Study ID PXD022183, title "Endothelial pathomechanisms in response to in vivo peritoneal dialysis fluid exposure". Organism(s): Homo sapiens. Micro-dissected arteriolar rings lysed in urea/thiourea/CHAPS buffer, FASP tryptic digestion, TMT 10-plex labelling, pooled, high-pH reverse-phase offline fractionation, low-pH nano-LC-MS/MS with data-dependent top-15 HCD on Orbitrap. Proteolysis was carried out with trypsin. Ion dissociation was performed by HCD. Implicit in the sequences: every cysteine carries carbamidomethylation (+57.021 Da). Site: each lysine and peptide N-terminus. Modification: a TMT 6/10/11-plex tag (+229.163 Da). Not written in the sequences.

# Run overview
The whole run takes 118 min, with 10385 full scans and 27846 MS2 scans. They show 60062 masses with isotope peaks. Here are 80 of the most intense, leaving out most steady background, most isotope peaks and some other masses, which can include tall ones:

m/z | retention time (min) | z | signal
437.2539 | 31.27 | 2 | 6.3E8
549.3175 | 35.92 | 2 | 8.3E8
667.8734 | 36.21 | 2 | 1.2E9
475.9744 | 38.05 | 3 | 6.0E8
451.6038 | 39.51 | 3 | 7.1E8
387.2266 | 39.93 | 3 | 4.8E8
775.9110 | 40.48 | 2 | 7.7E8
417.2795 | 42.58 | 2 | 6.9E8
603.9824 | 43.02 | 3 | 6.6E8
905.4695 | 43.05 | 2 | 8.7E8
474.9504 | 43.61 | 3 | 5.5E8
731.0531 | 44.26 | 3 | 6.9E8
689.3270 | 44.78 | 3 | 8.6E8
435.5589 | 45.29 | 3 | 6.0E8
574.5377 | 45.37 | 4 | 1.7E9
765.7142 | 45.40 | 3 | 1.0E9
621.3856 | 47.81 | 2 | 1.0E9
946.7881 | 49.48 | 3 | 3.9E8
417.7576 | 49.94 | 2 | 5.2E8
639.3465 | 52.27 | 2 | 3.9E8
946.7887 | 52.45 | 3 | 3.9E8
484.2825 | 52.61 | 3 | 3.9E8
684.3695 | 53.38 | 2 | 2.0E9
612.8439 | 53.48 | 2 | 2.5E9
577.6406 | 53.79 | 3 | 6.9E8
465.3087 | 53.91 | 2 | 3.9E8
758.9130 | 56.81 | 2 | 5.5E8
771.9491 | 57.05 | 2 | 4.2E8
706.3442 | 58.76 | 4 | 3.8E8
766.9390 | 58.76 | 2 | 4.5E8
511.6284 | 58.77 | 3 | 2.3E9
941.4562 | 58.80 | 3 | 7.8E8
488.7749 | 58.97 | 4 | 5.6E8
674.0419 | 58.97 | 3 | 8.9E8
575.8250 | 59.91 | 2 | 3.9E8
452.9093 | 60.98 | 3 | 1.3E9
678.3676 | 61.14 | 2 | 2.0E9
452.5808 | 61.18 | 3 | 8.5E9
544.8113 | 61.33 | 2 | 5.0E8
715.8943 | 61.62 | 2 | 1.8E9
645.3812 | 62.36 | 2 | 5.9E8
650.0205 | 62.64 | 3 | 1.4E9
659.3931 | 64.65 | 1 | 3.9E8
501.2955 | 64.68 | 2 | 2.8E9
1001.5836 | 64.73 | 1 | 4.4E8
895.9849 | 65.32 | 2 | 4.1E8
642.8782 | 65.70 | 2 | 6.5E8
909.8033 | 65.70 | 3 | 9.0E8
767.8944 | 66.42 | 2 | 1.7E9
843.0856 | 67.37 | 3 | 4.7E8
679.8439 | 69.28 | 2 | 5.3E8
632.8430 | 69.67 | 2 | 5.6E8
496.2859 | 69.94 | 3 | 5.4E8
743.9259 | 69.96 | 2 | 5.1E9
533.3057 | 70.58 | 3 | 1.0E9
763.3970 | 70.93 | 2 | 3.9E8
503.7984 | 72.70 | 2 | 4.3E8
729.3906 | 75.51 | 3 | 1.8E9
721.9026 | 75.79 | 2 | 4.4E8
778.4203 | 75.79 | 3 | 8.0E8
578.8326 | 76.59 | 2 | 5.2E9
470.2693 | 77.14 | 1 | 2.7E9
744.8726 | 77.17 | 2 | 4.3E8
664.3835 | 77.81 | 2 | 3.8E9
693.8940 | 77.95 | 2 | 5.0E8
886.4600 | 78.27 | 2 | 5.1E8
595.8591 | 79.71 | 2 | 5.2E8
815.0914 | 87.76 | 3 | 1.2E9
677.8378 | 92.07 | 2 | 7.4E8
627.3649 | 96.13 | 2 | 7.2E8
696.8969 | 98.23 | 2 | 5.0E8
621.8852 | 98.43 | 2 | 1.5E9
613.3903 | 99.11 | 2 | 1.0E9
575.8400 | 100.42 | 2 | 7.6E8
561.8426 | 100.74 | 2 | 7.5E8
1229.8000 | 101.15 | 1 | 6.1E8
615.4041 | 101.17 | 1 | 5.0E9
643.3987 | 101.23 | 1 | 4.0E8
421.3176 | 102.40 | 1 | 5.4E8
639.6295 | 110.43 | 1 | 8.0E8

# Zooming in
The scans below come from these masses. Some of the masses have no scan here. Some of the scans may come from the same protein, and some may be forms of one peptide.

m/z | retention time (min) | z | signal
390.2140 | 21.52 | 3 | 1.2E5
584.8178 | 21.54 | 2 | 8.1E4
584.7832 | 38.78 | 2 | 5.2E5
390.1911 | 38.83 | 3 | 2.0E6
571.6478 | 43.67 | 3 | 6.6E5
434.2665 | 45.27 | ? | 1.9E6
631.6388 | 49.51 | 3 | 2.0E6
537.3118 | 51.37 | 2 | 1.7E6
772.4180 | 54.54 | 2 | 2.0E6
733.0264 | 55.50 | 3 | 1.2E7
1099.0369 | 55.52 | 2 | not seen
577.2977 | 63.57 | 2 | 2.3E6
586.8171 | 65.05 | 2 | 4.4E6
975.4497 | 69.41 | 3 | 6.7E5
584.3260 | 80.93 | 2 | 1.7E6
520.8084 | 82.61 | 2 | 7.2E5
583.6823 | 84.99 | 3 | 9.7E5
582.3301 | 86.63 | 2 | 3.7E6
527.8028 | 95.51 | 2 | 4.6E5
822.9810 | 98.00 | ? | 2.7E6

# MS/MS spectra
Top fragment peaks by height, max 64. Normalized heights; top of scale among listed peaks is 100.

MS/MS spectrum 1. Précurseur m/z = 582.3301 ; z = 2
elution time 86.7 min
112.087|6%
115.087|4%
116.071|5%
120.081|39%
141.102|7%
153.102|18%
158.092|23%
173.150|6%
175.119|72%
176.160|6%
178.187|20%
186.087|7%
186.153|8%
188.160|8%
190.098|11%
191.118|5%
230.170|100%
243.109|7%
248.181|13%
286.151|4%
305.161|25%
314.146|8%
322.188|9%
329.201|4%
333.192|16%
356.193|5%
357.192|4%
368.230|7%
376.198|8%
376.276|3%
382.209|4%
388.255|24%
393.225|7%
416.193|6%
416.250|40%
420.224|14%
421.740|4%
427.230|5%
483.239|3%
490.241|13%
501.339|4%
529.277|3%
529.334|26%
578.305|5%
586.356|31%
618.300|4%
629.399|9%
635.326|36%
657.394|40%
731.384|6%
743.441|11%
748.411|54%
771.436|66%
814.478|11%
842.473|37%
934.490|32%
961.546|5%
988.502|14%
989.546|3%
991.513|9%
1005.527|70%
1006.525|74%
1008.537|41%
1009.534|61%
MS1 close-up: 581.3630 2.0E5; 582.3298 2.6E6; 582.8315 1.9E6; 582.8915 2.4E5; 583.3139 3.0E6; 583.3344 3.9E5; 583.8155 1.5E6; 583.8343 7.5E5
Peak labels: intact tag 230.170 | y1 175.119 | b5 771.436 | y7 748.411 | b1 416.250 | b4 657.394 | imm. F 120.081 | b6 842.473 | y6 635.326 | b3 586.356 | b2 529.334 | y2-NH3 305.161 | a1 388.255 | y1-NH3 158.092 | y4-NH3 490.241 | a6 814.478 | a5 743.441 | a4 629.399 | y2 322.188 | int(GANA) 314.146 | y3-NH3 376.198 | y3 393.225 | int(AN) 186.087 | int(GAN) 243.109 | y7-NH3 731.384 | imm. R-NH3 112.087 | int(LGAN) 356.193 | y5 578.305 | a7 961.546 | y6-NH3 618.300 | a2 501.339 | b7 989.546
Candidate sequences:
1. WLGANAFR - high
Source protein: Beta-glucuronidase (GUSB, P08236)

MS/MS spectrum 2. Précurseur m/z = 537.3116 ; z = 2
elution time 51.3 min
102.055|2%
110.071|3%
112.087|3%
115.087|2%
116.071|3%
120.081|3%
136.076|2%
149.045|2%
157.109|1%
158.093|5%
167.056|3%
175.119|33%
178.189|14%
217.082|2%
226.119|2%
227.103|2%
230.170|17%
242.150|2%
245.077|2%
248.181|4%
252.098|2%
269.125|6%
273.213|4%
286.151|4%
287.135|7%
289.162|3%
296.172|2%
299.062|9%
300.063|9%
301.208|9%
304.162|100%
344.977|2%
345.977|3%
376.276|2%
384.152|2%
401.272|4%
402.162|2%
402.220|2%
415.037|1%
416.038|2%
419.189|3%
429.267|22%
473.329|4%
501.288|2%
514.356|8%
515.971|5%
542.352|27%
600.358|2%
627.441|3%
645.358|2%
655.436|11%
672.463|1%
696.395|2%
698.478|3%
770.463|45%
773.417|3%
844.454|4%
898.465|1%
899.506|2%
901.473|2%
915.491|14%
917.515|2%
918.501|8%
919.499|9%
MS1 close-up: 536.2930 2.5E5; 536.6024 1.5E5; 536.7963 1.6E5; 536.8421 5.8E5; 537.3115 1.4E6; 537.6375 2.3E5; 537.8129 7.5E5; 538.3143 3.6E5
Peak labels: y2 304.162 | b5 770.463 | y1 175.119 | b3 542.352 | b2 429.267 | intact tag 230.170 | b4 655.436 | b1 301.208 | a3 514.356 | y2-NH3 287.135 | y1-NH3 158.093 | y2-H2O 286.151 | a1 273.213 | a2 401.272 | y6 773.417 | a4 627.441 | y3 419.189 | imm. R-NH3 112.087 | y3-NH3 402.162 | b6 899.506 | imm. E 102.055 | int(QL) 242.150 | int(DE) 245.077 | y5 645.358 | int(DE-CO) 217.082 | y1-H2O 157.109
Candidate sequences:
1. AQLIDER - fairly high
Source protein: Spectrin alpha chain, erythrocytic 1 (SPTA1, P02549) (or a close relative)

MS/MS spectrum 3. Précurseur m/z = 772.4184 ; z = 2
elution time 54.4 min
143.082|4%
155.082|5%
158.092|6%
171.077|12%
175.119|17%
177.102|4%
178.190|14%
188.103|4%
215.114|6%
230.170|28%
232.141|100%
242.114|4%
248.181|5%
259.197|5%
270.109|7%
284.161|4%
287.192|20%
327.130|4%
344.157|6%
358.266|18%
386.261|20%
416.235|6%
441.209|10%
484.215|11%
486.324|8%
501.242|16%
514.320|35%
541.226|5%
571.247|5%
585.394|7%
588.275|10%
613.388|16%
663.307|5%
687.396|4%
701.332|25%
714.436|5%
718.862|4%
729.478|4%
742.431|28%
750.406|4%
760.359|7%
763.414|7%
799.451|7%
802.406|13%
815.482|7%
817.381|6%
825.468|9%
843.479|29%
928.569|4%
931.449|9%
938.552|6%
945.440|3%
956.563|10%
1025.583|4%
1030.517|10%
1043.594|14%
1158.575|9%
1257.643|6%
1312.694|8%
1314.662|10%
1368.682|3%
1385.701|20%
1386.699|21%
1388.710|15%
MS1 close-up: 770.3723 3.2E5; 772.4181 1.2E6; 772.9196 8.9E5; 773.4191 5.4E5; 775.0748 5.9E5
Peak labels: y2 232.141 | b3 514.320 | b6 843.479 | b5 742.431 | intact tag 230.170 | b2 386.261 | b1 287.192 | a2 358.266 | y1 175.119 | b4 613.388 | y5 501.242 | b8 1043.594 | y8 802.406 | y5-NH3 484.215 | y10 1030.517 | y6 588.275 | b7 956.563 | y9 931.449 | y11 1158.575 | b6-H2O 825.468 | b11 1312.694 | a3 486.324 | int(PGD) 270.109 | a6 815.482 | a4 585.394 | prec-H2O^2 763.414 | y2-NH3 215.114 | y1-NH3 158.092 | b7-H2O 938.552 | y12 1257.643 | y6-NH3 571.247 | int(PG) 155.082 | a5 714.436 | a1 259.197 | a7 928.569 | int(SPG) 242.114 | int(PGDG) 327.130 | b8-H2O 1025.583
Candidate sequences:
1. GVQVETISPGDGR - high
Source protein: Peptidyl-prolyl cis-trans isomerase FKBP1A (FKBP1A, P62942)

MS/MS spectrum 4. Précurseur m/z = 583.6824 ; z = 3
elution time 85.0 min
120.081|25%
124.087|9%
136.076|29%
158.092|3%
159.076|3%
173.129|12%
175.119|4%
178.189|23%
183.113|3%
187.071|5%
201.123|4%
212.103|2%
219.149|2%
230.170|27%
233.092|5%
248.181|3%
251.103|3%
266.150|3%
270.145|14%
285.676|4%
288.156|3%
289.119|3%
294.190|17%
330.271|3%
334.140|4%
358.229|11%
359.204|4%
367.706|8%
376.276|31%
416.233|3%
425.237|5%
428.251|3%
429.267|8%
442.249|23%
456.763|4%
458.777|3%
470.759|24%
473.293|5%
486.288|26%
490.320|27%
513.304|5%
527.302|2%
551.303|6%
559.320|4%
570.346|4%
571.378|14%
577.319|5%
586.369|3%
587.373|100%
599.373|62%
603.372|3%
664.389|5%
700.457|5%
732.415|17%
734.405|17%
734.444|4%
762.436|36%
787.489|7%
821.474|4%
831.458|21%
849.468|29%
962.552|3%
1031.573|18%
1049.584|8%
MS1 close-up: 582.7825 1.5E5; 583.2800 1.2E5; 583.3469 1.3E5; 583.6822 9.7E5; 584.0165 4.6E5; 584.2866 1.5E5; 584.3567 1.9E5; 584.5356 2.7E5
Peak labels: y3 587.373 | b4 599.373 | b5 762.436 | y1 376.276 | b6 849.468 | imm. Y 136.076 | intact tag 230.170 | y2 490.320 | b3 486.288 | b6-H2O 831.458 | b8-H2O 1031.573 | y3^2 294.190 | int(SIS-H2O) 270.145 | a4 571.378 | int(SI-CO) 173.129 | b1 358.229 | b8 1049.584 | b2 429.267 | y5 787.489 | y2-NH3 473.293 | y4 700.457 | int(YS-H2O) 233.092 | a5 734.444 | a6 821.474 | y3-NH3 570.346 | y3-NH3^2 285.676 | int(SI) 201.123 | int(SI-H2O) 183.113 | b7 962.552 | int(YS) 251.103 | int(SIS) 288.156 | int(PN) 212.103
Candidate sequences:
1. QAGLYSISLPNK - high
Source protein: Very-long-chain (3R)-3-hydroxyacyl-CoA dehydratase 2 (HACD2, Q6Y1H2)

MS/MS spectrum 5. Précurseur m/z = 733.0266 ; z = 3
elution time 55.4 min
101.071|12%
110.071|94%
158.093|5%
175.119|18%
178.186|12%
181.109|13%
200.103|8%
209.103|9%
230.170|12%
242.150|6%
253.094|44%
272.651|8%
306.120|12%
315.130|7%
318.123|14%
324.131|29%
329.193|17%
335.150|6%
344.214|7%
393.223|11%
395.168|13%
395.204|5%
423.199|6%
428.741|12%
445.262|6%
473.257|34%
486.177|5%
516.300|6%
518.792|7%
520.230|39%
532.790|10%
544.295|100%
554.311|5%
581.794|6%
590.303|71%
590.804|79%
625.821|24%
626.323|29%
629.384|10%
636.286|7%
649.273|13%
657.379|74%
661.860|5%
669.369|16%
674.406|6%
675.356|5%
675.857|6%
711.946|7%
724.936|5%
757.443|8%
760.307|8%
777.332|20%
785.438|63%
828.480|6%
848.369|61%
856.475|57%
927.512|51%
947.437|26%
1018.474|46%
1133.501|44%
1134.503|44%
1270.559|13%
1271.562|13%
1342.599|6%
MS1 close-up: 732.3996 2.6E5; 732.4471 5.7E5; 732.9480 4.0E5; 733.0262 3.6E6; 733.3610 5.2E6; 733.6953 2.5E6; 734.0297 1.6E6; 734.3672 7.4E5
Peak labels: b3 544.295 | imm. H 110.071 | b9^2 M+1 590.804 | b4 657.379 | b9^2 590.303 | b5 785.438 | y7 848.369 | b6 856.475 | b7 927.512 | y9 1018.474 | int(HD) 253.094 | y10 M+1 1134.503 | y10 1133.501 | y4 520.230 | b2 473.257 | int(AHD) 324.131 | b10^2 M+1 626.323 | y8 947.437 | b10^2 625.821 | y6 777.332 | y1 175.119 | y2-NH3 318.123 | y11 M+1 1271.562 | y5 649.273 | int(AH-CO) 181.109 | int(AAHD) 395.168 | y11 1270.559 | imm. Q 101.071 | intact tag 230.170 | b8^2 532.790 | a4 629.384 | int(AH) 209.103 | a5 757.443 | y6-NH3 760.307 | int(QA) 200.103 | int(QEG) 315.130 | b1 344.214 | a2 445.262 | b11^2 M+1 675.857 | b9-NH3^2 581.794 | y2 335.150 | a3 516.300 | int(IQ) 242.150 | int(HDAV) 423.199 | a6 828.480 | b11^2 675.356 | y1-NH3 158.093
Candidate sequences:
1. NEAIQAAHDAVAQEGQCR - high
Source protein: Ubiquitin carboxyl-terminal hydrolase isozyme L1 (UCHL1, P09936)

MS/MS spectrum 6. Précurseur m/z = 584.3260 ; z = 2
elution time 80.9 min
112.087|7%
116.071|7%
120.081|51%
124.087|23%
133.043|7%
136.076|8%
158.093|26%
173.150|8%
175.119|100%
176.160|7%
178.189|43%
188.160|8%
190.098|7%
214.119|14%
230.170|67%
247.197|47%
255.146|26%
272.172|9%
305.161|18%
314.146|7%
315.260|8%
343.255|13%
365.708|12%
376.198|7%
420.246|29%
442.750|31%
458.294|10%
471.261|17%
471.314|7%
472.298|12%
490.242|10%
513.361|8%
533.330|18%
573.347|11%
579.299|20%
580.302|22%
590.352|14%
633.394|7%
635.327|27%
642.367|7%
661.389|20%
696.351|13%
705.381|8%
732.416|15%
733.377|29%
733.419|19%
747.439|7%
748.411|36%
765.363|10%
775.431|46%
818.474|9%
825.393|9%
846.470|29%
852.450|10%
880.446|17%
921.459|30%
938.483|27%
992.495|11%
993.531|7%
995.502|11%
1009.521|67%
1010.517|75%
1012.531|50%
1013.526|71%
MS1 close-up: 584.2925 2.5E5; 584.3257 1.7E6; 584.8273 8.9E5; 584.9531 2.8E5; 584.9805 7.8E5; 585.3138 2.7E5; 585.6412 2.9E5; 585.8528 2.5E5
Against scan 1, the neutral mass is about 3.99 Da heavier. Recurring here: scan 1's y1, y6 and y7. Moved by the same mass: that scan's b1 to 420.246, b2 to 533.330, b3 to 590.352, b4 to 661.389, b5 to 775.431.
Peak labels: y1 175.119 | intact tag 230.170 | imm. F 120.081 | b5 775.431 | y7 748.411 | b1 420.246 | b6 846.470 | y6 635.327 | y1-NH3 158.093 | b4 661.389 | b2 533.330 | y2-NH3 305.161 | b3 590.352 | y4-NH3 490.242 | a6 818.474 | int(GANA) 314.146 | y3-NH3 376.198 | imm. R-NH3 112.087 | a5 747.439 | a4 633.394 | b7 993.531
Candidate sequences:
1. W[+3.9949]LGANAFR - fairly high
Source protein: Beta-glucuronidase (GUSB, P08236)

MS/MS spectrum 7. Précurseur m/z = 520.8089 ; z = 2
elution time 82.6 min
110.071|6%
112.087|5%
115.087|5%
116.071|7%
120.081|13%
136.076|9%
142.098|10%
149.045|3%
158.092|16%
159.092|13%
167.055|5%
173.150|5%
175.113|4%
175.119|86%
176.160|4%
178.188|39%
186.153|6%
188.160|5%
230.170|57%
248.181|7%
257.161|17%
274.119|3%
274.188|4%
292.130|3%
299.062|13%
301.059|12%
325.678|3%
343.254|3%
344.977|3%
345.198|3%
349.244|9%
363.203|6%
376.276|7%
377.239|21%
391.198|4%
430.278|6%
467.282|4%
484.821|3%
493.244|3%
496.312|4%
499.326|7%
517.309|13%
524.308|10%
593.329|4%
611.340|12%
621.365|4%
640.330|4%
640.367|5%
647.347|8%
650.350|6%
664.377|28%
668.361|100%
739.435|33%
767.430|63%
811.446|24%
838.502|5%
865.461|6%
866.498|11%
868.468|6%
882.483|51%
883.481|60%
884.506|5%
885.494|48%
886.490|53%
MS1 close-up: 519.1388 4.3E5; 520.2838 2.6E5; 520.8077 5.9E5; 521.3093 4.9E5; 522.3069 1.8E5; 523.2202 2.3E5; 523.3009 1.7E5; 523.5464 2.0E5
Peak labels: y1 175.119 | intact tag 230.170 | y6 664.377 | b1 377.239 | y1-NH3 158.092 | imm. F 120.081 | y5 517.309 | b3 611.340 | b6 866.498 | b2 524.308 | a1 349.244 | y6-NH3 647.347 | y4 430.278 | a6 838.502 | imm. R-NH3 112.087 | a2 496.312 | b3-H2O 593.329
Candidate sequences:
1. FFSAALR - medium
Source protein: NADH dehydrogenase [ubiquinone] flavoprotein 2, mitochondrial (NDUFV2, P19404), if the peptide is right

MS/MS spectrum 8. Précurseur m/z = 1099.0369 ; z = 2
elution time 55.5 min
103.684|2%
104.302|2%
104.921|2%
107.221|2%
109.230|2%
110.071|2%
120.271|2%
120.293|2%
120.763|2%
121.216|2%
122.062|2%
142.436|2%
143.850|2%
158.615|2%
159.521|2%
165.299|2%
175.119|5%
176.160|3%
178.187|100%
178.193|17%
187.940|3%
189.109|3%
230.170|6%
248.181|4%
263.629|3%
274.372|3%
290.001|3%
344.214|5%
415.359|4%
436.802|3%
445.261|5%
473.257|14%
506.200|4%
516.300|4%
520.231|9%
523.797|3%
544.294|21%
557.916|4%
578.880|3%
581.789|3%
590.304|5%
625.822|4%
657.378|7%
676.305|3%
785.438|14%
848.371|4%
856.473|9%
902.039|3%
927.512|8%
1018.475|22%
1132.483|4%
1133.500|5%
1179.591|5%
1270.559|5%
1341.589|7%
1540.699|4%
The same neutral mass as scan 5, in a different charge state and at about the same time. The peaks in common include that scan's b9^2, b10^2, y1, y4, y7, y9, y10 and y11.
Peak labels: y9 1018.475 | b3 544.294 | b2 473.257 | b5 785.438 | b6 856.473 | y4 520.231 | b7 927.512 | b4 657.378 | y12 1341.589 | intact tag 230.170 | b1 344.214 | y11 1270.559 | a2 445.261 | y1 175.119 | b9 1179.591 | b9^2 590.304 | y10 1133.500 | a3 516.300 | b10^2 625.822 | y14 1540.699 | y7 848.371 | b9-NH3^2 581.789 | imm. H 110.071
Candidate sequences:
1. NEAIQAAHDAVAQEGQCR - high
Source protein: Ubiquitin carboxyl-terminal hydrolase isozyme L1 (UCHL1, P09936)

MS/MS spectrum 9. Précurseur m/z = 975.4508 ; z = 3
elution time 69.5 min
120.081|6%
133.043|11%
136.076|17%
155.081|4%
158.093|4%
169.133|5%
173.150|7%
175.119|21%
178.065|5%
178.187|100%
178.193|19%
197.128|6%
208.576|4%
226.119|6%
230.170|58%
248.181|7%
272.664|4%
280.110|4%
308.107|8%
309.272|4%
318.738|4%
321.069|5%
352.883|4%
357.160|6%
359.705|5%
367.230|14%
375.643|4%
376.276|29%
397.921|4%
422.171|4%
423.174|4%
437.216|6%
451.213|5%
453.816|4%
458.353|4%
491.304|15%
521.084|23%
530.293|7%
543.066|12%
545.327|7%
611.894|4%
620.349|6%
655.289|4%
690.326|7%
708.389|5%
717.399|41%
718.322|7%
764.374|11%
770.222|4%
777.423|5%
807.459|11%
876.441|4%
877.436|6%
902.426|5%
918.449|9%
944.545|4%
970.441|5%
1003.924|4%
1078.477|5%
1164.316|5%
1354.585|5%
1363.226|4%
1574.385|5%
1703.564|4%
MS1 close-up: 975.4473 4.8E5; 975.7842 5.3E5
Peak labels: none made
Candidate sequences: no reliable match

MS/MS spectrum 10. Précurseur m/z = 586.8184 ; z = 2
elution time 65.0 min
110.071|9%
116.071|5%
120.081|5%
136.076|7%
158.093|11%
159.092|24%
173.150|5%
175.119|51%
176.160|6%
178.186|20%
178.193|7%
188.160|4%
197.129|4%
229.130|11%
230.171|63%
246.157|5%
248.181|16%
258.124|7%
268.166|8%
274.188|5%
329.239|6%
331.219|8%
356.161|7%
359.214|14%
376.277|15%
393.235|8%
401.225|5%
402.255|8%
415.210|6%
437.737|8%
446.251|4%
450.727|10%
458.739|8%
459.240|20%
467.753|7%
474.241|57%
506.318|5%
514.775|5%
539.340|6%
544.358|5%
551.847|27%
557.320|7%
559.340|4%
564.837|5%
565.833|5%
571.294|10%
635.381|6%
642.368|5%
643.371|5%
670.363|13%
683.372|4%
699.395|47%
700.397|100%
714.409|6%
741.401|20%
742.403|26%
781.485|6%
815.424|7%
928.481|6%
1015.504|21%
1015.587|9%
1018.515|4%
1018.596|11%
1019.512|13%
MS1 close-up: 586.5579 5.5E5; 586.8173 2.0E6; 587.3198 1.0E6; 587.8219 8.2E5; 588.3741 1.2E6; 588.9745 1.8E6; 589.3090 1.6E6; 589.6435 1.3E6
Peak labels: intact tag 230.171 | b2 474.241 | y1 175.119 | y6 699.395 | imm. W 159.092 | b5 741.401 | b1 359.214 | b4 670.363 | y1-NH3 158.093 | y2-NH3 229.130 | b3 571.294 | int(PVA) 268.166 | a1 331.219 | y3-NH3 415.210 | a4 642.368 | y2 246.157 | a2 446.251
Candidate sequences:
1. EDPVAWAR - high
Source protein: Sushi domain-containing protein 2 (SUSD2, Q9UGT4)

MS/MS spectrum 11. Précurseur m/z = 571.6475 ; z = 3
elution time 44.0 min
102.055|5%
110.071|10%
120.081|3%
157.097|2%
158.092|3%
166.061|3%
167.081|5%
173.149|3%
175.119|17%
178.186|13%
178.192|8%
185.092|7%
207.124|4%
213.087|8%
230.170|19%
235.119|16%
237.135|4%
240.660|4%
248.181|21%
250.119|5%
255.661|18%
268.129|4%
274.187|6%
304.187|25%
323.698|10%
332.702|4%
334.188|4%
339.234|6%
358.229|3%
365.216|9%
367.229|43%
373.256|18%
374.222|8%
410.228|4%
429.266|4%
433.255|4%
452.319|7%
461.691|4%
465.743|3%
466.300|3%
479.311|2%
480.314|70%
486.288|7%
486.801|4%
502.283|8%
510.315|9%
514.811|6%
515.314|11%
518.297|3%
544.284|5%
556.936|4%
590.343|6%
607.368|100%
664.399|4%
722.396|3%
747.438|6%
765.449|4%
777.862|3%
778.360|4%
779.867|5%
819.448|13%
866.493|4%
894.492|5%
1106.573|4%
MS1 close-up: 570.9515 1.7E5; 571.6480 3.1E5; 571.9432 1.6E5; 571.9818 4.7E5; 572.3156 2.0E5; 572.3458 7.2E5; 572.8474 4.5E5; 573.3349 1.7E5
Peak labels: y5 607.368 | b2 480.314 | b1 367.229 | y5^2 304.187 | intact tag 230.170 | y3 373.256 | y4^2 255.661 | y1 175.119 | int(PH) 235.119 | y7 819.448 | imm. H 110.071 | b4-H2O^2 323.698 | y4 510.315 | b5-H2O^2 374.222 | int(PD) 213.087 | a2 452.319 | int(PS) 185.092 | y2 274.187 | b5-H2O 747.438 | y5-NH3 590.343 | a1 339.234 | int(PS-H2O) 167.081 | b6 894.492 | imm. E 102.055 | b4 664.399 | y7^2 410.228 | b5 765.449 | int(PH-CO) 207.124 | b2^2 240.660 | int(PHV) 334.188 | int(HV) 237.135 | int(PHVV) 433.255 | b4^2 332.702 | a6 866.493 | b8 1106.573 | y1-NH3 158.092 | y6 722.396 | y8-H2O^2 465.743 | int(PS-CO) 157.097
Candidate sequences:
1. HLPSTEPDPHVVR - high
Source protein: Heterogeneous nuclear ribonucleoprotein U-like protein 1 (HNRNPUL1, Q9BUJ2)

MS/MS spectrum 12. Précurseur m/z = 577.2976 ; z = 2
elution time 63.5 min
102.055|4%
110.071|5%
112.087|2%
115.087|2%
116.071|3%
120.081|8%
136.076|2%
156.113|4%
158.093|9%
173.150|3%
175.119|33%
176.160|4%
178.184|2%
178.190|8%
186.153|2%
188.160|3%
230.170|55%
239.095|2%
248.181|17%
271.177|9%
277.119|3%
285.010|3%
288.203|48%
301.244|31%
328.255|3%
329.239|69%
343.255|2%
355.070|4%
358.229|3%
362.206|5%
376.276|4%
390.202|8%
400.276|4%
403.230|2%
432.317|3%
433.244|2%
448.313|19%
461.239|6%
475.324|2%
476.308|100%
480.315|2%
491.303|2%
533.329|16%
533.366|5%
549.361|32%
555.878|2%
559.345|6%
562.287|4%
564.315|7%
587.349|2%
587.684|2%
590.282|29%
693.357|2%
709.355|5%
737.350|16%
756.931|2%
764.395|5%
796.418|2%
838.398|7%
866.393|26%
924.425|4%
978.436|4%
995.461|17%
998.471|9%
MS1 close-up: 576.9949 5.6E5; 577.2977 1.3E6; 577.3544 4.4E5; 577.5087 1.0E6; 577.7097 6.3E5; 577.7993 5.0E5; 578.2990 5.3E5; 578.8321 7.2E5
Peak labels: intact tag 230.170 | y2 288.203 | y1 175.119 | b3 590.282 | b5 866.393 | b4 737.350 | y1-NH3 158.093 | y2-NH3 271.177 | imm. F 120.081 | b1 390.202 | a5 838.398 | y4 564.315 | b2 461.239 | a4 709.355 | y6 764.395 | a1 362.206 | a3 562.287 | imm. E 102.055 | imm. R-NH3 112.087 | y5 693.357 | a2 433.244
Candidate sequences:
1. CAEFELR - high
Source protein: 1-phosphatidylinositol 4,5-bisphosphate phosphodiesterase gamma-2 (PLCG2, P16885)

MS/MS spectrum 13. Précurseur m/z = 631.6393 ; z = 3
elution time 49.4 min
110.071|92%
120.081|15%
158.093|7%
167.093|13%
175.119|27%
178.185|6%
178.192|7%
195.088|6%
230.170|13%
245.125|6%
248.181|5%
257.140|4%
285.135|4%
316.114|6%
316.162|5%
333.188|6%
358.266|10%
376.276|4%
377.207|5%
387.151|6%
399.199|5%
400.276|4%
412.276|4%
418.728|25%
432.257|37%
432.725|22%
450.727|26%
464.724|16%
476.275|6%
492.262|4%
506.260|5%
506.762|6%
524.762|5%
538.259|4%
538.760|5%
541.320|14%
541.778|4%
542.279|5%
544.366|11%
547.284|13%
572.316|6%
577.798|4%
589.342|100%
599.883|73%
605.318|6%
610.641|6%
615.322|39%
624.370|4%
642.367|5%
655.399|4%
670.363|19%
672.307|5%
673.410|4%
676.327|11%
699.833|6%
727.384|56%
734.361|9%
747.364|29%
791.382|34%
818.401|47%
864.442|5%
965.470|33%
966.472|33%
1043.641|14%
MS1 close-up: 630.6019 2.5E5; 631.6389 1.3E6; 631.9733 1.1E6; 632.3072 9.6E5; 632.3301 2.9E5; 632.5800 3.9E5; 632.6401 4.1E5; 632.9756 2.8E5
Peak labels: imm. H 110.071 | b5-CH4SO 727.384 | y8 818.401 | y4 432.257 | b5 791.382 | y9 M+1 966.472 | y9 965.470 | y7 747.364 | y1 175.119 | b4-CH4SO 670.363 | b6^2 464.724 | imm. F 120.081 | b3-CH4SO 541.320 | y5 547.284 | intact tag 230.170 | int(GH-CO) 167.093 | y6 676.327 | b4 734.361 | y1-NH3 158.093 | y2-NH3 245.125 | int(GH) 195.088 | b2 476.275 | b3 605.318 | int(AAED) 387.151 | y3 333.188 | int(EEG) 316.114 | b7^2 M+1 538.760 | y3-NH3 316.162 | b6-CH4SO 864.442 | b1 377.207 | b7^2 538.259 | b2-CH4SO 412.276 | int(HF) 285.135 | int(HF-CO) 257.140
Candidate sequences:
1. M[+15.9949]VEEGHFAAEDVASR - high
Source protein: Spectrin alpha chain, erythrocytic 1 (SPTA1, P02549)

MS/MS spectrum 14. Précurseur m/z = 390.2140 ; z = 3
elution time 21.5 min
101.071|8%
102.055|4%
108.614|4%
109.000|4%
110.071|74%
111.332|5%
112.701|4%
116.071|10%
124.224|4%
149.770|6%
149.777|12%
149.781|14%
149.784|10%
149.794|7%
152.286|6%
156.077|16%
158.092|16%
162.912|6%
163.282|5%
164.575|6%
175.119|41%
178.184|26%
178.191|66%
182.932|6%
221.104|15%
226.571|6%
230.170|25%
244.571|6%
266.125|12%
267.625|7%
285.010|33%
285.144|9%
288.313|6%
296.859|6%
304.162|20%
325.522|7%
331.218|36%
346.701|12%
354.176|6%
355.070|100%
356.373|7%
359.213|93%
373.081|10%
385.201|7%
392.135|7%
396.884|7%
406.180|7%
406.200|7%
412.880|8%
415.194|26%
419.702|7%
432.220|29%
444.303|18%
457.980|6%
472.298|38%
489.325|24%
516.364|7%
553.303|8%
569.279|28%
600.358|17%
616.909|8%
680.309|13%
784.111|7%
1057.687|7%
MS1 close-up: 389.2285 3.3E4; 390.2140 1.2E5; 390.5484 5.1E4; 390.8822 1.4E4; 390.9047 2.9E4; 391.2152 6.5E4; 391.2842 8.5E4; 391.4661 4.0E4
Peak labels: b1 359.213 | imm. H 110.071 | y1 175.119 | b2 472.298 | a1 331.218 | y3 432.220 | y4 569.279 | y3-NH3 415.194 | intact tag 230.170 | y2 304.162 | a2 444.303 | b3 600.358 | y1-NH3 158.092 | y5-NH3 680.309 | int(QH) 266.125 | y4^2 285.144 | imm. Q 101.071 | imm. E 102.055
Candidate sequences:
1. ELQHQER - high
Source protein: Plasmalemma vesicle-associated protein (PLVAP, Q9BX97)

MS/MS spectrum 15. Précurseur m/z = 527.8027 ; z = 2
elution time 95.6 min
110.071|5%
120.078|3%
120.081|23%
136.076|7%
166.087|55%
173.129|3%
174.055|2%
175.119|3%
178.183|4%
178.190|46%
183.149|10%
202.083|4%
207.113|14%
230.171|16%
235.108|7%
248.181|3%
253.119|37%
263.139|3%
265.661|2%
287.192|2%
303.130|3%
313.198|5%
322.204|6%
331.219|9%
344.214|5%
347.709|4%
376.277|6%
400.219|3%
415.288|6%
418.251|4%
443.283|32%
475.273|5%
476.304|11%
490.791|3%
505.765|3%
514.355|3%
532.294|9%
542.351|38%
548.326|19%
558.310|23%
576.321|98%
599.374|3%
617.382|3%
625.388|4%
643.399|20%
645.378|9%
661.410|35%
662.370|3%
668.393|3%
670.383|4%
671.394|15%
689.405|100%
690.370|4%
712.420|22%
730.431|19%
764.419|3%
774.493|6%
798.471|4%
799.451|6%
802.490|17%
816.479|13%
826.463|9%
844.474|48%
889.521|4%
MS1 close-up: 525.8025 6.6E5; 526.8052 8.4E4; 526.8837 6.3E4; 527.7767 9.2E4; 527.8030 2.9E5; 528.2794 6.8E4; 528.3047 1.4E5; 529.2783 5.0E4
Peak labels: b5 689.405 | b4 576.321 | y1 166.087 | y2 253.119 | a5 661.410 | imm. F 120.081 | b4-H2O 558.310 | a4 548.326 | b6 802.490 | intact tag 230.171 | b5-H2O 671.394 | b1 331.219 | y2-H2O 235.108 | a6 774.493 | b3 475.273 | b2 418.251 | b7 889.521
Candidate sequences:
1. TSGTLISF - high
Source protein: NAD(P) transhydrogenase, mitochondrial (NNT, Q13423)

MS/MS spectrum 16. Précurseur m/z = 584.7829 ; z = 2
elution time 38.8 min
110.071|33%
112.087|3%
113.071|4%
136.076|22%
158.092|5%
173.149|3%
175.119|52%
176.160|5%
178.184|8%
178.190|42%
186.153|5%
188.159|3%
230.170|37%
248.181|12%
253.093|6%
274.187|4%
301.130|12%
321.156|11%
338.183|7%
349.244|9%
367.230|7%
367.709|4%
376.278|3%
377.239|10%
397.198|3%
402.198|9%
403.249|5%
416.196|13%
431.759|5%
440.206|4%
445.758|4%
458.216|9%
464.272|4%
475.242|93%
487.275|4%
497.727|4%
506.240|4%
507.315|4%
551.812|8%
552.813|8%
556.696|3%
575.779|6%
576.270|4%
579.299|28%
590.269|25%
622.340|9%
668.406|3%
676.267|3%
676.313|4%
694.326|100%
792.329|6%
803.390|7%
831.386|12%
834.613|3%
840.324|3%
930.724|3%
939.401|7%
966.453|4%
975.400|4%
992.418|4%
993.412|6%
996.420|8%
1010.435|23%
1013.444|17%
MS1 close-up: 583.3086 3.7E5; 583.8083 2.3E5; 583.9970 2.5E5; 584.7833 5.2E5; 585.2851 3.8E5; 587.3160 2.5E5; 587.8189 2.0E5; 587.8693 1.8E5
Peak labels: b4 694.326 | y3 475.242 | y1 175.119 | intact tag 230.170 | imm. H 110.071 | b3 579.299 | y4 590.269 | imm. Y 136.076 | b5^2 416.196 | b5 831.386 | int(HY) 301.130 | y2-NH3 321.156 | b1 377.239 | y3-NH3 458.216 | a1 349.244 | y2 338.183 | a5 803.390 | y6 792.329 | int(DH) 253.093 | prec-H2O^2 575.779 | y1-NH3 158.092 | b2 464.272 | b4-H2O 676.313 | prec-NH3^2 576.270 | b6^2 497.727 | imm. R-NH3 112.087
Candidate sequences:
1. FSDDHYR - high
Source protein: NAD(P) transhydrogenase, mitochondrial (NNT, Q13423)

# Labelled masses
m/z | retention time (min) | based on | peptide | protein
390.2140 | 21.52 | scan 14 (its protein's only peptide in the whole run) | ELQHQER | PLVAP (rests on one peptide)
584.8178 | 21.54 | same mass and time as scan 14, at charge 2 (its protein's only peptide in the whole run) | ELQHQER | PLVAP (rests on one peptide)
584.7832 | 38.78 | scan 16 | FSDDHYR | NNT
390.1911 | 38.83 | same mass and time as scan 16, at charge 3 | FSDDHYR | NNT
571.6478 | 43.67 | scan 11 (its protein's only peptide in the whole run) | HLPSTEPDPHVVR | HNRNPUL1 (rests on one peptide)
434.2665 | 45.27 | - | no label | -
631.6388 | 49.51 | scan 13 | M[+15.9949]VEEGHFAAEDVASR | SPTA1
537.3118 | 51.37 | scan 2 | AQLIDER | SPTA1 (or a close relative)
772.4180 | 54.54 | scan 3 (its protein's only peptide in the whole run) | GVQVETISPGDGR | FKBP1A (rests on one peptide)
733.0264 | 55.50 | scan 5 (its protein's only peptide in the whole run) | NEAIQAAHDAVAQEGQCR | UCHL1 (rests on one peptide)
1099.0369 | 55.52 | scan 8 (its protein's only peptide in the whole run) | NEAIQAAHDAVAQEGQCR | UCHL1 (rests on one peptide)
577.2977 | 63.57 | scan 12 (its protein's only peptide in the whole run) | CAEFELR | PLCG2 (rests on one peptide)
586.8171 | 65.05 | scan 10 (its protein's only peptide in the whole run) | EDPVAWAR | SUSD2 (rests on one peptide)
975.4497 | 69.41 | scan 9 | no label | -
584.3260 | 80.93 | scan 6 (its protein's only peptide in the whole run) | W[+3.9949]LGANAFR | GUSB (rests on one peptide)
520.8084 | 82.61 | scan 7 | FFSAALR (uncertain) | NDUFV2, if the peptide is right
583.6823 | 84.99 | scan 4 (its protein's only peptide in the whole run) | QAGLYSISLPNK | HACD2 (rests on one peptide)
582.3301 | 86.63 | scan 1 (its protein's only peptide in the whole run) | WLGANAFR | GUSB (rests on one peptide)
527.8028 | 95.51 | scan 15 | TSGTLISF | NNT
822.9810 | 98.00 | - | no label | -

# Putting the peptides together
- Scans 2 and 13: 2 peptides of Spectrin alpha chain, erythrocytic 1 (SPTA1, P02549). These scans cover residues 859-873 and 1487-1493 of its 2419 residues. 1 of the peptides could also come from a close relative.
- Scans 15 and 16: 2 peptides of NAD(P) transhydrogenase, mitochondrial (NNT, Q13423). These scans cover residues 101-107 and 147-154 of its 1086 residues.